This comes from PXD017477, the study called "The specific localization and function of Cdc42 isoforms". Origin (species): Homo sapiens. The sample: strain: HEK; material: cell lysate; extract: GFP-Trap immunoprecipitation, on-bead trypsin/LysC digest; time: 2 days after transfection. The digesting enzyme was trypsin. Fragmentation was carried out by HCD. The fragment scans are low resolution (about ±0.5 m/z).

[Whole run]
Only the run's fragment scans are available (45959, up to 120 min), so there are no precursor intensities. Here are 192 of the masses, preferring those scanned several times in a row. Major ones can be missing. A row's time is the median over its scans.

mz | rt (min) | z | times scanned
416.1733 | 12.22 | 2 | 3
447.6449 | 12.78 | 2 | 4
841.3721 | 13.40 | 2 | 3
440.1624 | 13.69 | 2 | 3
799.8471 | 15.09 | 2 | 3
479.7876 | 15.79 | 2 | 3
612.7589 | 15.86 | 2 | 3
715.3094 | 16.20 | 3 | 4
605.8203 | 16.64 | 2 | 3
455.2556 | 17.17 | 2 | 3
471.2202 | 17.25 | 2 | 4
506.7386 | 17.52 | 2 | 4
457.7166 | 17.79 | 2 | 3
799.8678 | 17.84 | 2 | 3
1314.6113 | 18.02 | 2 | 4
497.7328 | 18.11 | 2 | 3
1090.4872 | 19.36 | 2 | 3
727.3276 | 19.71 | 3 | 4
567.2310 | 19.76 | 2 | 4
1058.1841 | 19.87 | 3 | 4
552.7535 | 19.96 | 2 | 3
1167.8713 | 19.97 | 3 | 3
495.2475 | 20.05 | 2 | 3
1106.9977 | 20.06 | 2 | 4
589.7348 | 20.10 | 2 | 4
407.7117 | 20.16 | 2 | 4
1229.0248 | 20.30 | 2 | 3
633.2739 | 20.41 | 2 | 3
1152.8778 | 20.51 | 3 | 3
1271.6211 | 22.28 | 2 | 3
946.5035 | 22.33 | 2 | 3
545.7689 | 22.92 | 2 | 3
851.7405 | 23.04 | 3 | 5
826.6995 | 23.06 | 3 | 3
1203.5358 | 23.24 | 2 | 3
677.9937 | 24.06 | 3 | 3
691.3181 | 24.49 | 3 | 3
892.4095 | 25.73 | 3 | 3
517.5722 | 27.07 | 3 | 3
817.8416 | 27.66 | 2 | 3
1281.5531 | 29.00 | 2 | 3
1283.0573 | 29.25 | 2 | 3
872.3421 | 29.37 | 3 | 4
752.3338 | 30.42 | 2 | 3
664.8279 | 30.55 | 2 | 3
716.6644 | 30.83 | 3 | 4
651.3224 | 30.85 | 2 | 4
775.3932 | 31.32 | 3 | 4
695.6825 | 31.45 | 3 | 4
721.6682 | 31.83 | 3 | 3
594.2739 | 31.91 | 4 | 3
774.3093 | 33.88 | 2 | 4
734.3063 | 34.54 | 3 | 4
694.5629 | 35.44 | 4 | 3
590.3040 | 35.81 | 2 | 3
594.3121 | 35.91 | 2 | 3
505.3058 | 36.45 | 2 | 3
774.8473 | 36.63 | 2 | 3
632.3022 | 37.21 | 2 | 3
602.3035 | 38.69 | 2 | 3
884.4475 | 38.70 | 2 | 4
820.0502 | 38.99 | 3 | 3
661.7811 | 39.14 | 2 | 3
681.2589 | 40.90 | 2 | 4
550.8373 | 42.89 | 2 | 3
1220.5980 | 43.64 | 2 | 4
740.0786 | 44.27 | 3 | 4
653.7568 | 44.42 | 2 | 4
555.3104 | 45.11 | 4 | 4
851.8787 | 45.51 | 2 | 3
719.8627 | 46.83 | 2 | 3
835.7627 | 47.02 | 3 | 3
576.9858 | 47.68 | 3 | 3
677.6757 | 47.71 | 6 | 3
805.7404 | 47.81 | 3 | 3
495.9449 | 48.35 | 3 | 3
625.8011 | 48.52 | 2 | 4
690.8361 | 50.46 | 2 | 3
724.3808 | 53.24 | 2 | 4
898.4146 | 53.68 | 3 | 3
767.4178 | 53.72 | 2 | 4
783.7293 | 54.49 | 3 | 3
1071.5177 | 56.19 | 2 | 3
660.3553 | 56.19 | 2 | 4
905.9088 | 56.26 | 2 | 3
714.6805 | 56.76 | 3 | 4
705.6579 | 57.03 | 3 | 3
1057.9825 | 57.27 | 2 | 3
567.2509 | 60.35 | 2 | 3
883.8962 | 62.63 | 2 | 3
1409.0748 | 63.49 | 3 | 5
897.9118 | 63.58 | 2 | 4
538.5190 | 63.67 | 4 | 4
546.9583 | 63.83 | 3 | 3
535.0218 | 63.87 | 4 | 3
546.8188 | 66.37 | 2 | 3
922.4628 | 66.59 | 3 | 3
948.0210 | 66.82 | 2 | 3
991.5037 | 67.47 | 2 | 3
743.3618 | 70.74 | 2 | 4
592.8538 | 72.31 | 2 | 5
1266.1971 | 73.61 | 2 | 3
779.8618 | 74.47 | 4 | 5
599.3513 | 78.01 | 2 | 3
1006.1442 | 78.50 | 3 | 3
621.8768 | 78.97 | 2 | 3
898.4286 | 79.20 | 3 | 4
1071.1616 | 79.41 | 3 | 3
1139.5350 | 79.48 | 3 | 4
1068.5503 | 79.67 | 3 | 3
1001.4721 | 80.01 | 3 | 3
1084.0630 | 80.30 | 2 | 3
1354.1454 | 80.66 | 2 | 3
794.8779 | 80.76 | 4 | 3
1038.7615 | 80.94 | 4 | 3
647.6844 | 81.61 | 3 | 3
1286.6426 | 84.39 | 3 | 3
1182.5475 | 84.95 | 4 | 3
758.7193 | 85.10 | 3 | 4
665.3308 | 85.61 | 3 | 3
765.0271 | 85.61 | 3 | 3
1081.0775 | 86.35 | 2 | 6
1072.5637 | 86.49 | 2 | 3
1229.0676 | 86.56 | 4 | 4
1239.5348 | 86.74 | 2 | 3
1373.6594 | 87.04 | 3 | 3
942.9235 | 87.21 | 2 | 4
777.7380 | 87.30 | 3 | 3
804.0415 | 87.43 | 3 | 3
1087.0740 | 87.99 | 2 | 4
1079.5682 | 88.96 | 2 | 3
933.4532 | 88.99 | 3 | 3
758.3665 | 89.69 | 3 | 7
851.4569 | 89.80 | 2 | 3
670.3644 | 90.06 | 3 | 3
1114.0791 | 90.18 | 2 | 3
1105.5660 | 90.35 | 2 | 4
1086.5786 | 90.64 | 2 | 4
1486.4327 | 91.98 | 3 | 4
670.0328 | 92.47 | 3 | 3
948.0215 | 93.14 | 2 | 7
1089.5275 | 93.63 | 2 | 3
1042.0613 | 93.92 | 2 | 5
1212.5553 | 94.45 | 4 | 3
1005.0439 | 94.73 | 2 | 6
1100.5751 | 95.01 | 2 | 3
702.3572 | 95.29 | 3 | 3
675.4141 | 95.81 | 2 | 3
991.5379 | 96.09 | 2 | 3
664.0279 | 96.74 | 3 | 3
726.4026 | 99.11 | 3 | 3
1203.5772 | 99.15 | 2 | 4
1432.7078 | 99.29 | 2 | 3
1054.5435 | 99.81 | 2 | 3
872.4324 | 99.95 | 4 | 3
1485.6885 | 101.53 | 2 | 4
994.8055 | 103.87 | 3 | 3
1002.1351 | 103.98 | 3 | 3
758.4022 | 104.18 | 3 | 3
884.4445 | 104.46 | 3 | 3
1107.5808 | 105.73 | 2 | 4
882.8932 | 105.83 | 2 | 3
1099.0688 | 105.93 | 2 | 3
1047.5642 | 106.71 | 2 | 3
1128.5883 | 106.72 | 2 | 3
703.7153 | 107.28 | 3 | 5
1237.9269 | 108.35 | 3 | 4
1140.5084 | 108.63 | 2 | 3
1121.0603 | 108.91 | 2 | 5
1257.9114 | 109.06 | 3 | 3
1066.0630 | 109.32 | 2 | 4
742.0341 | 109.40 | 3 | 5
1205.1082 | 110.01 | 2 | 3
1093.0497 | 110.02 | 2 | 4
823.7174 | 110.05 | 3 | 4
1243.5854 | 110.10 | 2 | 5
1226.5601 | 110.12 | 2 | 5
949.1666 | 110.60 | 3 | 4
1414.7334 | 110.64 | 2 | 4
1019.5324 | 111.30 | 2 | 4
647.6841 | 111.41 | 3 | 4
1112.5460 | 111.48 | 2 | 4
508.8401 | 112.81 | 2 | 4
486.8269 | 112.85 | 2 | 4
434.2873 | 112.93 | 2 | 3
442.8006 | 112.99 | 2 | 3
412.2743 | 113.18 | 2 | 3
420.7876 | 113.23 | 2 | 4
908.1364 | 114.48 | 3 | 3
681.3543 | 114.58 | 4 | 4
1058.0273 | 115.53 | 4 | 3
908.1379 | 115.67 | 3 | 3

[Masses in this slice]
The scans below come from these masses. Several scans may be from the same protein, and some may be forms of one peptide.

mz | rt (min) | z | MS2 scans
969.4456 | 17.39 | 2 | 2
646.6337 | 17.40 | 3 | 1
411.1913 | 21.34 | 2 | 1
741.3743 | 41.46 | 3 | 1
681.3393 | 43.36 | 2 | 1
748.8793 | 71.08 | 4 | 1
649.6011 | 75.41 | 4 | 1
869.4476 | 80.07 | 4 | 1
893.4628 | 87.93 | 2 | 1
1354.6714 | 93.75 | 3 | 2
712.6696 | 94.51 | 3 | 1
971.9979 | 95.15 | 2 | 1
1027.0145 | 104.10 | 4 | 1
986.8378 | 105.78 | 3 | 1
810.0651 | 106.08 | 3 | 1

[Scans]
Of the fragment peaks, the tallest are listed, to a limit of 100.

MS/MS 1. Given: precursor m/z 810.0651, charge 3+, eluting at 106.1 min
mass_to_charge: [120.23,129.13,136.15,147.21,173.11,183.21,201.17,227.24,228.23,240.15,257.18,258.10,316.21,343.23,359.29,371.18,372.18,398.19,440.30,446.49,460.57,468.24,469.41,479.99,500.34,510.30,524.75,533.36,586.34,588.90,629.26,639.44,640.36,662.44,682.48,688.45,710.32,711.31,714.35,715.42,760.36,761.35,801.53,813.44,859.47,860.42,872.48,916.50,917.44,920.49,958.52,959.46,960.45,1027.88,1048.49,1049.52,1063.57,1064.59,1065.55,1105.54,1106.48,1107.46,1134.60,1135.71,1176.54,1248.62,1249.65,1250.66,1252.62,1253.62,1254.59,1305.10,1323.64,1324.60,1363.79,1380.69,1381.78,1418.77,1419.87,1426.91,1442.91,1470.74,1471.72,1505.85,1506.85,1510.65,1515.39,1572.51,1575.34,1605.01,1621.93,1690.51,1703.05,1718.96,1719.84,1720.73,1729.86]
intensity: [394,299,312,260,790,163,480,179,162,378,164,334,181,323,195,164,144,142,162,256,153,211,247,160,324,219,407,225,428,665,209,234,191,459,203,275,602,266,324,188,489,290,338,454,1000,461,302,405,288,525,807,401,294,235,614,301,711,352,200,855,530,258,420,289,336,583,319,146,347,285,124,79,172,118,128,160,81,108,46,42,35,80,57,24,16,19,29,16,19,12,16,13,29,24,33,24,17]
Fragment ions:
147.21: y1 +K
500.34: y4 +HCL
629.26: y5 +E
760.36: y6 +M
859.47: y7 +V
958.52: y8 +V
479.99: y8^2
1105.54: y9 +F
1252.62: y10 +F
1380.69: y11 +Q
1621.93: y13 +LQ
1718.96: y14 +P
201.17: b2 +SL
316.21: b3 +D
710.32: b7
920.49: b9 +PL
1048.49: b10 +Q
524.75: b10^2
1176.54: b11 +Q
588.90: b11^2
1323.64: b12 +F
662.44: b12^2
1470.74: b13 +F
129.13: y1-18
183.21: b2-18
173.11: a2
120.23: imm. F
711.31: b7 iso1
761.35: y6 iso1
860.42: y7 iso1
959.46: y8 iso1
1049.52: b10 iso1
1106.48: y9 iso1
1253.62: y10 iso1
1324.60: b12 iso1
1381.78: y11 iso1
1471.72: b13 iso1
Match: SLDADHAPLQQFFVVMEHCLK
Est. probability: 0.90

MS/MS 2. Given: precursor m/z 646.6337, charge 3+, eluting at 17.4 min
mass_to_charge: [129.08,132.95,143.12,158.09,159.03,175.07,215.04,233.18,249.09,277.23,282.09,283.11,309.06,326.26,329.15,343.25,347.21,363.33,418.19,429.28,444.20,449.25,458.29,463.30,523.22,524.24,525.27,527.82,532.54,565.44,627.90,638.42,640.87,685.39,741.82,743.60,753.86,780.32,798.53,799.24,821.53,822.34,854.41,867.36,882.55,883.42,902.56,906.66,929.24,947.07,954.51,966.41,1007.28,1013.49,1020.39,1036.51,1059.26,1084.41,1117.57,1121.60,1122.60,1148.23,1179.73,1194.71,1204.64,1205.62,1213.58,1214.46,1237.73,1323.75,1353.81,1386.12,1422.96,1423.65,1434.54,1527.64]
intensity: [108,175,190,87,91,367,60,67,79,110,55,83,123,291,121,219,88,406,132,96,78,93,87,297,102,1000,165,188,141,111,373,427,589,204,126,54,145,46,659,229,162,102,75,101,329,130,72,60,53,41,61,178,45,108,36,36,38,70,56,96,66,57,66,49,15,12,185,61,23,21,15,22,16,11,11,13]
Fragment ions:
175.07: y1 +R
363.33: y6^2
854.41: y7 +E
463.30: y8^2 +A
527.82: y9^2 +E
627.90: y11^2 +AE
685.39: y12^2 +D
798.53: y14^2 +PE
343.25: b2 +WR
1013.49: b8
1084.41: b9 +A
1213.58: b10 +E
753.86: b12^2 +HR
882.55: b15^2 +GAE
158.09: y1-17
1036.51: y9-18
326.26: b2-17
867.36: b7-17 or y15-18^2
640.87: prec-18^3
159.03: imm. W
1214.46: b10 iso1
Match: WRPEDAEEAEHRGAER
Est. probability: 0.99

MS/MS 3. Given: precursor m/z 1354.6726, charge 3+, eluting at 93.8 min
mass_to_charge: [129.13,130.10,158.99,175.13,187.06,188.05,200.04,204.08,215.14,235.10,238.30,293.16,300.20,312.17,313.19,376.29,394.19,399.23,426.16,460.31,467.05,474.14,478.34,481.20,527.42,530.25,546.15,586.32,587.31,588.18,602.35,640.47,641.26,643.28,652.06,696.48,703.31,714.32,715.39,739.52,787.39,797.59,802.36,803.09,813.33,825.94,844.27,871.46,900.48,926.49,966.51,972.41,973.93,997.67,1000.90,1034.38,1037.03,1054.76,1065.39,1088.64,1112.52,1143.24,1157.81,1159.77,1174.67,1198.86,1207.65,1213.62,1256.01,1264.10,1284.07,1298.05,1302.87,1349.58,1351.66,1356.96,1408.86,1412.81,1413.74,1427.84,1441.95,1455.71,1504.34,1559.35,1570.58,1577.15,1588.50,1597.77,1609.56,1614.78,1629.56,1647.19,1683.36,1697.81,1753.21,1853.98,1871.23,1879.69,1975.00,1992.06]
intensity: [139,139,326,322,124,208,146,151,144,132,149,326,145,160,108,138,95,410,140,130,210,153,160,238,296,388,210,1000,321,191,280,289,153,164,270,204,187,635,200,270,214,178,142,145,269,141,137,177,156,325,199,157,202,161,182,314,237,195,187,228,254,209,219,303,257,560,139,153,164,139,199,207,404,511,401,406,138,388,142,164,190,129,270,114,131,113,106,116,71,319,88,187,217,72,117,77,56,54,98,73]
Fragment ions: -
Match: unidentified

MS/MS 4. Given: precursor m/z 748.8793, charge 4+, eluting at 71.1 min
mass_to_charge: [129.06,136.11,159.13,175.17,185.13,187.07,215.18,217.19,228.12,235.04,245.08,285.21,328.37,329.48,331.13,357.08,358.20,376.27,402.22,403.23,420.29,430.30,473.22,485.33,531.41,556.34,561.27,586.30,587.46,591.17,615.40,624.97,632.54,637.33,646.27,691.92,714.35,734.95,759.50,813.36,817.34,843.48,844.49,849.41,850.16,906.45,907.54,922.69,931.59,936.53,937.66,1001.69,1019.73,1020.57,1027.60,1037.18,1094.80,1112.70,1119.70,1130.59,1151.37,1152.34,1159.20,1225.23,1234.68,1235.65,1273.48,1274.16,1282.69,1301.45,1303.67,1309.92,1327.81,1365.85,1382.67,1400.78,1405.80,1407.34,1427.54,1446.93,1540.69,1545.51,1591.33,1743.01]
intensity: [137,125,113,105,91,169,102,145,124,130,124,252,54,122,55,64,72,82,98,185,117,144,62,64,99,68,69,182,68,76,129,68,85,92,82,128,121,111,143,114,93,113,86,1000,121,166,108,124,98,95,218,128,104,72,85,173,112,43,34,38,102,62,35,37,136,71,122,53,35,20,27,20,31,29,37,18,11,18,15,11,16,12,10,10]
Fragment ions:
175.17: y1 +R
734.95: y13^2
937.66: y16^2 +EEF
1001.69: y17^2 +K
1037.18: y18^2 +A
691.92: y18^3
1094.80: y19^2 +D
1151.37: y20^2 +L
1273.48: y22^2 +PF
849.41: y22^3
922.69: y24^3 +GY
228.12: b2 +LN
285.21: b3 +G
403.23: b7^2
1119.70: b10 +DAK
624.97: b11^2 +E
813.36: b14^2 +EFT
1112.70: y10-17
430.30: b4-18
1159.20: b21-18^2
1274.16: b23-18^2
420.29: a4
136.11: imm. Y
Match: LNGYPFLDAKEEFTHTTLAADVMRPR
Est. probability: 0.99

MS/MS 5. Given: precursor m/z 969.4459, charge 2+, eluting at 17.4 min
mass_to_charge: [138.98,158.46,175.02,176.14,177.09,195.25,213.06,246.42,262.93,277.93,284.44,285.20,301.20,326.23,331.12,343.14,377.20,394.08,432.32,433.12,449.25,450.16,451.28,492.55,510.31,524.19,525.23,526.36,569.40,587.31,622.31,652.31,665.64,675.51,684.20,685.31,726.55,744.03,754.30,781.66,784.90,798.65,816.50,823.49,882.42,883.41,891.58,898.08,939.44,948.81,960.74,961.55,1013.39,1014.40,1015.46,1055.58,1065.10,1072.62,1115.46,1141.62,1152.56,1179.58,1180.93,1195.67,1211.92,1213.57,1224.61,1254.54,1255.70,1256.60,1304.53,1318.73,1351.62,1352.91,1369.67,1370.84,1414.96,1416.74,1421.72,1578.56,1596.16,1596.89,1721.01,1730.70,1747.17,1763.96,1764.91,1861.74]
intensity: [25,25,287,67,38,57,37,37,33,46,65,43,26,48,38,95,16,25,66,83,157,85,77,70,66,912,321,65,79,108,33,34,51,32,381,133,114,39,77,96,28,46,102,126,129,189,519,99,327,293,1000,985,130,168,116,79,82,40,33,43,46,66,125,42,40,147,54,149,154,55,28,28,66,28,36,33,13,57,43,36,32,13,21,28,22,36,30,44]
Same neutral mass as scan 2, in a different charge state and at about the same time. Shared peaks include scan 2's b2, b8, b10, b15^2 and y1.
Fragment ions:
175.02: y1 +R
432.32: y4 +GAE
1254.54: y11
1369.67: y12 +D
343.14: b2 +WR
569.40: b4 +PE
684.20: b5 +D
1013.39: b8 +AEE
1213.57: b10 +AE
882.42: b15^2
1351.62: y12-18
1578.56: y14-17
326.23: b2-17
960.74: prec-18^2
685.31: b5 iso1
1370.84: y12 iso1
Match: WRPEDAEEAEHRGAER
Est. probability: 0.99

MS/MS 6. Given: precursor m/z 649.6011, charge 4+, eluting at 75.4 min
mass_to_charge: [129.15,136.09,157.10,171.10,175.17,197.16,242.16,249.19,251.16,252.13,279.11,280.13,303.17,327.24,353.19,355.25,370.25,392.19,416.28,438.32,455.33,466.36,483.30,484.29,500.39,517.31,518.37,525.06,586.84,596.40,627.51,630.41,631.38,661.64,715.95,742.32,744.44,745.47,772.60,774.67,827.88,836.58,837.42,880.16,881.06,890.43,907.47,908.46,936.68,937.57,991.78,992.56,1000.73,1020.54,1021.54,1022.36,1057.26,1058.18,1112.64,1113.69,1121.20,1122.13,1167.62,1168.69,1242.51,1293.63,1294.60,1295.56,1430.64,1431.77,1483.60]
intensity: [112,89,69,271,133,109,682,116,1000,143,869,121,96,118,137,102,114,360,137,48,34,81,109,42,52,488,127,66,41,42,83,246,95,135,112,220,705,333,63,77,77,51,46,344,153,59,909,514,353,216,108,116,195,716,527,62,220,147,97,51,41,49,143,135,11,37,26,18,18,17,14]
Fragment ions:
517.31: y4
1293.63: y11
1430.64: y12 +H
715.95: y12^2
772.60: y13^2 +L
836.58: y14^2 +Q
880.16: y15^2 +S
936.68: y16^2 +L
1000.73: y17^2 +Q
1057.26: y18^2 +L
1121.20: y19^2 +Q
171.10: b2 +IG
242.16: b3 +A
355.25: b4 +L
483.30: b5 +Q
596.40: b6 +L
1431.77: b13
129.15: y1-18
500.39: y4-17
991.78: y17-18^2
466.36: b5-17
907.47: b9-17
327.24: a4
455.33: a5
484.29: b5 iso1
518.37: y4 iso1
908.46: b9-17 iso1
1294.60: y11 iso1
Match: IGALQLQLSQLHEQCSSLEKELK
Est. probability: 0.90

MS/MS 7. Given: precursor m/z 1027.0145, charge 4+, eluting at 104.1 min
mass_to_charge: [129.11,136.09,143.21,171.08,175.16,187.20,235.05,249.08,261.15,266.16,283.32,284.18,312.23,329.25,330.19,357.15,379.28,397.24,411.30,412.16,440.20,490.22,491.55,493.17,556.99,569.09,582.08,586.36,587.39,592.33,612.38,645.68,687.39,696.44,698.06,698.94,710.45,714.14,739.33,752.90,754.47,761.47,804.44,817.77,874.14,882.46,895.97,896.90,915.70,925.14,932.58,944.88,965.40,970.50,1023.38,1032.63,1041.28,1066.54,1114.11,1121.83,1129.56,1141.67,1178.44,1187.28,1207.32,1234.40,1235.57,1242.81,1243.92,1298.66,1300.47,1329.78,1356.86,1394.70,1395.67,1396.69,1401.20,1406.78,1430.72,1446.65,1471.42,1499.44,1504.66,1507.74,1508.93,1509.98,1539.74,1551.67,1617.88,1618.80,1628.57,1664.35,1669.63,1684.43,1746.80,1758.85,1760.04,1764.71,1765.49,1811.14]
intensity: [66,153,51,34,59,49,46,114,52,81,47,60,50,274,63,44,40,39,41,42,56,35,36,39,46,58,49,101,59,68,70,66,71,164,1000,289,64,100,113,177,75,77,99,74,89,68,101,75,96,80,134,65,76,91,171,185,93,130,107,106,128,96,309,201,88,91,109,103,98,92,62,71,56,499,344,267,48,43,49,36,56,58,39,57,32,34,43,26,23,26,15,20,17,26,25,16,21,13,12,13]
Fragment ions:
175.16: y1 +R
329.25: y3 +GP
1032.63: y9
1129.56: y10 +P
1394.70: y13 +PPA
698.06: y13^2
1507.74: y14 +I
754.47: y14^2
895.97: y17^2 +GLI
714.14: y20^3 +DYA
266.16: b2 +QH
761.47: b12^2
882.46: b14^2 +IE
1041.28: b17^2 +TTD
312.23: y3-17
249.08: b2-17
493.17: b4-17
739.33: b6-17
1504.66: b12-17
1617.88: b13-17
1746.80: b14-17
1178.44: b20-17^2
1234.40: b21-18^2
136.09: imm. Y
1395.67: y13 iso1
1508.93: y14 iso1
1618.80: b13-17 iso1
Match: QHEDFVWLHDTLIETTDYAGLIIPPAPTKPDFDGPR
Est. probability: 0.90

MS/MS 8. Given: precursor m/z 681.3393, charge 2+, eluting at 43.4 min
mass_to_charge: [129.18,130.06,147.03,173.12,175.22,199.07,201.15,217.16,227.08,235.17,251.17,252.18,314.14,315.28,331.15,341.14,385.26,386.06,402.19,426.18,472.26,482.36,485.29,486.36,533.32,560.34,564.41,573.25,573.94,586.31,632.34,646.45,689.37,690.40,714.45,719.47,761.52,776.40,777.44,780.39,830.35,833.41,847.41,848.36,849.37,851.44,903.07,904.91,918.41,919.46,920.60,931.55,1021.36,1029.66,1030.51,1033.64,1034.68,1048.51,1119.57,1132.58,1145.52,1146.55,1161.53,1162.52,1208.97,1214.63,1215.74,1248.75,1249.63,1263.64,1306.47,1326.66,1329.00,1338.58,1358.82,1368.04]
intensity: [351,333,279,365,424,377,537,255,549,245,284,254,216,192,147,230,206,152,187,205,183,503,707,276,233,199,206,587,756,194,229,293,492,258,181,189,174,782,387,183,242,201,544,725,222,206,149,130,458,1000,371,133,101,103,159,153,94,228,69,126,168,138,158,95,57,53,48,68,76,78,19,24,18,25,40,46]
Fragment ions:
175.22: y1 +R
533.32: y5
646.45: y6 +I
761.52: y7 +D
848.36: y8 +S
919.46: y9 +A
1048.51: y10 +E
1145.52: y11 +P
573.25: y11^2
1248.75: y12 +C
217.16: b2 +LC
314.14: b3 +P
1030.51: y10-18
199.07: b2-18
849.37: y8 iso1
920.60: y9 iso1
1146.55: y11 iso1
Match: LCPEASDIATSVR
Est. probability: 0.90

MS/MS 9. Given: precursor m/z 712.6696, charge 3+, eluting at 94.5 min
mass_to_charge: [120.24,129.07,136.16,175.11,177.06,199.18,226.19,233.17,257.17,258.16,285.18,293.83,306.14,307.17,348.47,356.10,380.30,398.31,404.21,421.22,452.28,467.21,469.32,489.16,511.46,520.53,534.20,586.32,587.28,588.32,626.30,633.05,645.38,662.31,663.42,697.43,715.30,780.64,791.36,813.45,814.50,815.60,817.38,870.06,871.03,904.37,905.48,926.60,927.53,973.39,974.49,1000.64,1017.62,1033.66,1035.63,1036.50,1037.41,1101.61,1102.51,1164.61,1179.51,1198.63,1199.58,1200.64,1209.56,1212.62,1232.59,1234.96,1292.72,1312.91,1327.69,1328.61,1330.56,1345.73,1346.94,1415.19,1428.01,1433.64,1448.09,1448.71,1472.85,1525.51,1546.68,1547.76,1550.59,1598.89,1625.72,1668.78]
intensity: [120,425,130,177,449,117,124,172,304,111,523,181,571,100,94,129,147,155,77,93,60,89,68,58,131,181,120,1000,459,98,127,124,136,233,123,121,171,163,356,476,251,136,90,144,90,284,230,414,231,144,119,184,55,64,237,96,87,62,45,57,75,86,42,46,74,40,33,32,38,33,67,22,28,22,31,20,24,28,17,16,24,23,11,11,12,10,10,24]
Fragment ions:
175.11: y1 +R
306.14: y2 +M
421.22: y3 +D
534.20: y4 +L
662.31: y5 +Q
791.36: y6 +E
904.37: y7 +L
1035.63: y8 +M
1625.72: y13
813.45: y13^2
870.06: y14^2 +L
926.60: y15^2 +I
285.18: b2 +HF
398.31: b3 +I
626.30: b5 +LD
973.39: b8 +ECD
1101.61: b9 +K
1232.59: b10 +M
1345.73: b11 +L
404.21: y3-17
645.38: y5-17
380.30: b3-18
1327.69: b11-18
257.17: a2
120.24: imm. F
663.42: y5 iso1
1036.50: y8 iso1
1102.51: b9 iso1
Match: HFILDECDKMLEQLDMR
Est. probability: 0.90

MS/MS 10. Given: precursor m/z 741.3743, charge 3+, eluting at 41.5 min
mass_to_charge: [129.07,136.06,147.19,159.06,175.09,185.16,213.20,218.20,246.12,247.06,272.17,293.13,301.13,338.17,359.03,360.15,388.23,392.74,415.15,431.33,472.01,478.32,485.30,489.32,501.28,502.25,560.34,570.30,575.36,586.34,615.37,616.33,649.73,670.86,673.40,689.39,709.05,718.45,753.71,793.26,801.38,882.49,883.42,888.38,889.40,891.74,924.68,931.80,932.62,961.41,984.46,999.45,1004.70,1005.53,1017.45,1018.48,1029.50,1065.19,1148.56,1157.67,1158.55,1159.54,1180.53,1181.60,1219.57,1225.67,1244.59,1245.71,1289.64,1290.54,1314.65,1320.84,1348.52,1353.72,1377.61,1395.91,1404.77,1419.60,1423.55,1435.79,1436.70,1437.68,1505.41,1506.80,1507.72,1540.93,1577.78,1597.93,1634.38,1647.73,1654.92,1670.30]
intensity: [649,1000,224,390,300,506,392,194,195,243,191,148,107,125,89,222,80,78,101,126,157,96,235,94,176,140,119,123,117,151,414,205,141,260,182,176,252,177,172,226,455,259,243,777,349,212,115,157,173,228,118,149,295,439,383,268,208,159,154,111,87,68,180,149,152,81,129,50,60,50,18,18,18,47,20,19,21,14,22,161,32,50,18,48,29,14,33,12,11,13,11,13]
Fragment ions:
147.19: y1 +K
218.20: y2 +A
478.32: y4 +ME
793.26: y6 +WE
1029.50: y8 +HV
1435.79: y12
718.45: y12^2
1506.80: y13 +A
753.71: y13^2
882.49: y15^2 +EK
931.80: y16^2 +V
1005.53: y17^2 +F
670.86: y17^3
213.20: b2 +VI
360.15: b3 +F
359.03: b6^2 +VEK
999.45: b9 +APD
129.07: y1-18
570.30: b5-18
185.16: a2
431.33: a4
560.34: a5
159.06: imm. W
1436.70: y12 iso1
1507.72: y13 iso1
Match: VIFVEKAPDGHHVWEMEAK
Est. probability: 0.99

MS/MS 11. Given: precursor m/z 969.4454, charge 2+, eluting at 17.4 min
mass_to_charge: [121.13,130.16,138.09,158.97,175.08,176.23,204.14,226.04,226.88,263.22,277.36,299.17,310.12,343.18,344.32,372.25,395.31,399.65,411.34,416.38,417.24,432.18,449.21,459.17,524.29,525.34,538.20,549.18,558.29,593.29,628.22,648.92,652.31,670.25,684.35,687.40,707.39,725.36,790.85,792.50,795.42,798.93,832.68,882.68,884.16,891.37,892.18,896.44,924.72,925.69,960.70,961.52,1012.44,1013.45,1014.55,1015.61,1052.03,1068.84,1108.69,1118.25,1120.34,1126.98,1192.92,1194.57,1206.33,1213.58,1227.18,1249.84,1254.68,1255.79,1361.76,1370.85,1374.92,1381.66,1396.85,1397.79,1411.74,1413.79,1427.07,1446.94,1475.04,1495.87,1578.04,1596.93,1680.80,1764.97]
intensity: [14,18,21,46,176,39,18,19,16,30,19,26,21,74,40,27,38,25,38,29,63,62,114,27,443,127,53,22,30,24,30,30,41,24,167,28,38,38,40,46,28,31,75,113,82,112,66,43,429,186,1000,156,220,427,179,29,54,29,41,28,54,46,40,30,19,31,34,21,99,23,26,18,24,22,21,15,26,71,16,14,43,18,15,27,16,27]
Same precursor as scan 5 and at about the same time. The peaks in common include that scan's b2, b5, b8, b10, b15^2, y1, y4 and y11.
Fragment ions:
175.08: y1 +R
432.18: y4 +GAE
725.36: y6 +HR
1254.68: y11
343.18: b2 +WR
684.35: b5 +PED
1013.45: b8 +AEE
1213.58: b10 +AE
882.68: b15^2
707.39: y6-18
960.70: prec-18^2
1014.55: b8 iso1
1255.79: y11 iso1
Match: WRPEDAEEAEHRGAER
Est. probability: 0.90

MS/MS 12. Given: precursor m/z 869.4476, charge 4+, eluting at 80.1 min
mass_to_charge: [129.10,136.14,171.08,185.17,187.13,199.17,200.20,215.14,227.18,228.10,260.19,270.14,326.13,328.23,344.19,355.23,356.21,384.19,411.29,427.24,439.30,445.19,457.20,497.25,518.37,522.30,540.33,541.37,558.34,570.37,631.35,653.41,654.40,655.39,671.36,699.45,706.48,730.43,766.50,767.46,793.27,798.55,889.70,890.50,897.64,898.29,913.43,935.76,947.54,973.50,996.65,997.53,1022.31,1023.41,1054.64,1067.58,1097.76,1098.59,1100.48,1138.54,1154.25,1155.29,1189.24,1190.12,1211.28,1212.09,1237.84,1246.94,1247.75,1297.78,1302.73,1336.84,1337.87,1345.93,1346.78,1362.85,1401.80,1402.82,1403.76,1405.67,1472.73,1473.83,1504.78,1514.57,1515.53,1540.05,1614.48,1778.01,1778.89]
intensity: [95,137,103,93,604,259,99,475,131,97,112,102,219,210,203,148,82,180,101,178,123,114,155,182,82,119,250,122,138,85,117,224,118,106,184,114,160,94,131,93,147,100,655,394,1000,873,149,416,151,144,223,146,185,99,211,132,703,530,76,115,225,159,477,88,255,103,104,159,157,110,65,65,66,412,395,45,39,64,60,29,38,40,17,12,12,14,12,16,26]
Fragment ions:
355.23: y3 +HAK
518.37: y4 +Y
631.35: y5 +L
730.43: y6 +V
973.50: y8 +QD
1473.83: y12
1778.89: y15 +PAH
889.70: y15^2
947.54: y16^2 +D
1054.64: y18^2 +DV
1097.76: y19^2 +S
1246.94: y22^2 +ANI
1297.78: y23^2 +T
1345.93: y24^2 +P
935.76: y25^3 +L
215.14: b2 +TL
344.19: b3 +E
445.19: b4 +T
558.34: b5 +L
671.36: b6 +L
897.64: b17^2
129.10: y1-18
326.13: b3-18
427.24: b4-18
540.33: b5-18
653.41: b6-18
766.50: b7-18
187.13: a2
136.14: imm. Y
654.40: b6-18 iso1
Match: TLETLLLPTANISDVDPAHAQ[Deamidated]HYQDVLYHAK
Est. probability: 0.60
Not ruled out: TLETLLLPTANISDVDPAHAQHYQDVLYHAK isolated at M+1 (prob. 0.20); TLETLLLPTANISDVDPAHAQHYQ[Deamidated]DVLYHAK (prob. 0.05); none of these (prob. 0.15)

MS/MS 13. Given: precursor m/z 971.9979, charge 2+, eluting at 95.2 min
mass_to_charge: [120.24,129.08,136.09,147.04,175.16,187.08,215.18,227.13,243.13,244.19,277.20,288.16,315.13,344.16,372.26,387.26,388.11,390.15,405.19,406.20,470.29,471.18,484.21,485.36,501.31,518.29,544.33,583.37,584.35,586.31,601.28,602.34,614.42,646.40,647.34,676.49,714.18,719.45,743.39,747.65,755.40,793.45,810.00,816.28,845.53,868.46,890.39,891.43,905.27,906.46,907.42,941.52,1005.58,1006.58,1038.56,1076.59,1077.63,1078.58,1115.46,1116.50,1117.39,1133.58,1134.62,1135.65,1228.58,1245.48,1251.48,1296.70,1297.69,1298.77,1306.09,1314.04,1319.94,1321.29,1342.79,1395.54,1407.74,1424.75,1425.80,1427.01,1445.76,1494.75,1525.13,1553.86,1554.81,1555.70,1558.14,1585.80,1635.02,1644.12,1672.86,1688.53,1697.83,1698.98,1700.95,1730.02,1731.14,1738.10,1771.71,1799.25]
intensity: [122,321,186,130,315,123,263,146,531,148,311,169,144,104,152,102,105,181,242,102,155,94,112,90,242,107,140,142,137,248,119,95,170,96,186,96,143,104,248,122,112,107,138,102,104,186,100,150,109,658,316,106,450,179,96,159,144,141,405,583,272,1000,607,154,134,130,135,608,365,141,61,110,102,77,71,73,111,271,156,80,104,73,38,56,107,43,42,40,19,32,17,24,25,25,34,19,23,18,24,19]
Fragment ions:
175.16: y1 +R
288.16: y2 +L
387.26: y3 +V
501.31: y4 +N
614.42: y5 +I
743.39: y6 +E
906.46: y7 +Y
1005.58: y8 +V
1076.59: y9 +A
1133.58: y10 +G
1296.70: y11 +Y
1424.75: y12 +Q
1553.86: y13 +E
1700.95: y14 +F
243.13: b2 +EL
390.15: b3 +F
647.34: b5 +EQ
484.21: y4-17
1407.74: y12-17
372.26: b3-18
793.45: b6-17
215.18: a2
136.09: imm. Y
907.42: y7 iso1
1006.58: y8 iso1
1134.62: y10 iso1
1297.69: y11 iso1
1425.80: y12 iso1
Match: ELFEQYGAVYEINVLR
Est. probability: 0.98

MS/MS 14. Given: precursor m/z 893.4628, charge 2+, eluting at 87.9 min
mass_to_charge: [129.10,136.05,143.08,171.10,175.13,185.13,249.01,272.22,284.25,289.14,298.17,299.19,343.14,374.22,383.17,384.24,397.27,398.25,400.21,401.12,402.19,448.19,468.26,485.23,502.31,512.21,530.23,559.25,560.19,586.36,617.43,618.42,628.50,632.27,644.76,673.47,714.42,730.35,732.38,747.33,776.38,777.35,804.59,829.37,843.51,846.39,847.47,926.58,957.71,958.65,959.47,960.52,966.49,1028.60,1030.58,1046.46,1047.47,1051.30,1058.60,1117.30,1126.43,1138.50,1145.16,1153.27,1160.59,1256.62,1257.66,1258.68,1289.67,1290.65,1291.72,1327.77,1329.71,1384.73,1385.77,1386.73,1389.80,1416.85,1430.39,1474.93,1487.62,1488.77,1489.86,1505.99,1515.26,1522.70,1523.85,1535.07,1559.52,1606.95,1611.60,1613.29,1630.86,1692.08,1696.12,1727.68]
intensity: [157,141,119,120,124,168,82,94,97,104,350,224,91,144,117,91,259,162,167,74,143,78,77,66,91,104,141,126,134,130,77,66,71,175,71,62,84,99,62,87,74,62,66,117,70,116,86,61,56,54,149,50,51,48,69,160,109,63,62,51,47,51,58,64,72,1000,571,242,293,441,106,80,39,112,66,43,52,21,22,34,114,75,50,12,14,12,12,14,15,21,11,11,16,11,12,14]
Fragment ions:
175.13: y1 +R
448.19: y4 +GSE
632.27: y6 +LA
747.33: y7 +D
846.39: y8 +V
959.47: y9 +L
1046.46: y10 +S
1256.62: y12 +PL
1327.77: y13 +A
1384.73: y14 +G
1487.62: y15 +C
171.10: b2 +GL
299.19: b3 +Q
402.19: b4 +C
530.23: b6 +GA
730.35: y7-17
829.37: y8-17
1028.60: y10-18
512.21: b6-18
143.08: a2
374.22: a4
502.31: a6
960.52: y9 iso1
1047.47: y10 iso1
1257.66: y12 iso1
1385.77: y14 iso1
1488.77: y15 iso1
Match: GLQCGAPLSLVDLAGSER
Est. probability: 0.90

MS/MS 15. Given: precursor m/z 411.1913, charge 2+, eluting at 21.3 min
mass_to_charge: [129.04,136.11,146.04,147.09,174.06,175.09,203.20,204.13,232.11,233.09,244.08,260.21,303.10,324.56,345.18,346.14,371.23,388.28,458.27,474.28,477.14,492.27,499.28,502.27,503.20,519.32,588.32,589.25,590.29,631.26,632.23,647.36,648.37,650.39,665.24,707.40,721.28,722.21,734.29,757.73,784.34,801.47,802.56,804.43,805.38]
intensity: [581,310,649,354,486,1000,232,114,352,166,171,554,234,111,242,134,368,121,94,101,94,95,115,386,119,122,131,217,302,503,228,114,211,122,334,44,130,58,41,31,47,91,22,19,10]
Fragment ions:
519.32: y4
260.21: y4^2
647.36: y5 +Q
734.29: y6 +S
175.09: y1 or b2
303.10: b3 or y2
Match: SSQESQR
Est. probability: 0.99

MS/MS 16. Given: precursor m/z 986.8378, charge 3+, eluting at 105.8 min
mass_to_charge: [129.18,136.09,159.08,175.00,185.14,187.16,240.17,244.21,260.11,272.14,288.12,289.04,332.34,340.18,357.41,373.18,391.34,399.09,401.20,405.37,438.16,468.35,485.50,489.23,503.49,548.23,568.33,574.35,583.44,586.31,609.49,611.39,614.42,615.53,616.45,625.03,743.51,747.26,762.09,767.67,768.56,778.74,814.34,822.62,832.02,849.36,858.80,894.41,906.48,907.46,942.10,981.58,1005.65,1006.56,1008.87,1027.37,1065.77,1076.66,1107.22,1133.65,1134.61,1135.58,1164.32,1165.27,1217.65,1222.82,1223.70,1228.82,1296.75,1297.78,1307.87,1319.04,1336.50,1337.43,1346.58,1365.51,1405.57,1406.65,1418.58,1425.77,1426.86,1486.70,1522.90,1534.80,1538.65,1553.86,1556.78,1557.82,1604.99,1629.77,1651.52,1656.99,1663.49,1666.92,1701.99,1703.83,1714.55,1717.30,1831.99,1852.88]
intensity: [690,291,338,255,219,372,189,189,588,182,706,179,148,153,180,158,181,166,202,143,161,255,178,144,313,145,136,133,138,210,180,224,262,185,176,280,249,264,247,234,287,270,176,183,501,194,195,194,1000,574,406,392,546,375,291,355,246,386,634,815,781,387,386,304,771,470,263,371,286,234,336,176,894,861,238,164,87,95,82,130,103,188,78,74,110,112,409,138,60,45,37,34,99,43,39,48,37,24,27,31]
Compared with scan 13, this peptide measures about 1015.51 Da heavier. Shared peaks include scan 13's y5, y6, y7, y8, y9, y10, y11 and y13. Moved by the same mass: scan 13's b3 to 1405.57 (b11 here).
Fragment ions:
175.00: y1 +R
614.42: y5
743.51: y6 +E
906.48: y7 +Y
1005.65: y8 +V
503.49: y8^2
1076.66: y9 +A
1133.65: y10 +G
1296.75: y11 +Y
1553.86: y13 +EQ
1164.32: y19^2
747.26: b6
1405.57: b11
1534.80: b12 +E
832.02: b13^2 +Q
609.49: b14^3 +Y
942.10: b15^2 +G
1027.37: b17^2 +AV
260.11: a2
288.12: b2 or y2
1336.50: y22^2 or b22^2
136.09: imm. Y
159.08: imm. W
1006.56: y8 iso1
1297.78: y11 iso1
Match: TWSEKDLRELFEQYGAVYEINVLR
Est. probability: 0.98

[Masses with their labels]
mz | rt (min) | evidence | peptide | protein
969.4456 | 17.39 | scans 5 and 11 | WRPEDAEEAEHRGAER | SLBP
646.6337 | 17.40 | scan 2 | WRPEDAEEAEHRGAER | SLBP
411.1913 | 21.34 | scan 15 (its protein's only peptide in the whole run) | SSQESQR | SLC4A7 (rests on one peptide)
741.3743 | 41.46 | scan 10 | VIFVEKAPDGHHVWEMEAK | NFATC1
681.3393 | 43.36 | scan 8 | LCPEASDIATSVR | RUFY1
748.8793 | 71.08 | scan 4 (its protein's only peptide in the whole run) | LNGYPFLDAKEEFTHTTLAADVMRPR | CLCN3 (rests on one peptide)
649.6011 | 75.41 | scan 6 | IGALQLQLSQLHEQCSSLEKELK | RUFY1
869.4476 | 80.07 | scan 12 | TLETLLLPTANISDVDPAHAQ[Deamidated]HYQDVLYHAK (modification uncertain) | IQGAP2
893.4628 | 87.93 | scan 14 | GLQCGAPLSLVDLAGSER | KIFC1
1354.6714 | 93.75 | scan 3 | unlabelled | -
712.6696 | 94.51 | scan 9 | HFILDECDKMLEQLDMR | DDX39B
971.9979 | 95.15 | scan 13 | ELFEQYGAVYEINVLR | CELF1
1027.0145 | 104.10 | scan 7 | QHEDFVWLHDTLIETTDYAGLIIPPAPTKPDFDGPR | SNX5
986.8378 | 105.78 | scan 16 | TWSEKDLRELFEQYGAVYEINVLR | CELF1
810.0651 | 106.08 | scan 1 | SLDADHAPLQQFFVVMEHCLK | RUFY1

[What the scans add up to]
- Scans 1, 6 and 8: 3 peptides of RUN and FYVE domain-containing protein 1 (RUFY1, Q96T51). These scans cover residues 137-157, 183-195 and 530-552 of its 708 residues.
- Scans 13 and 16: 2 peptides of CUGBP Elav-like family member 1 (CELF1, Q92879). These scans cover residues 26-49 of its 486 residues.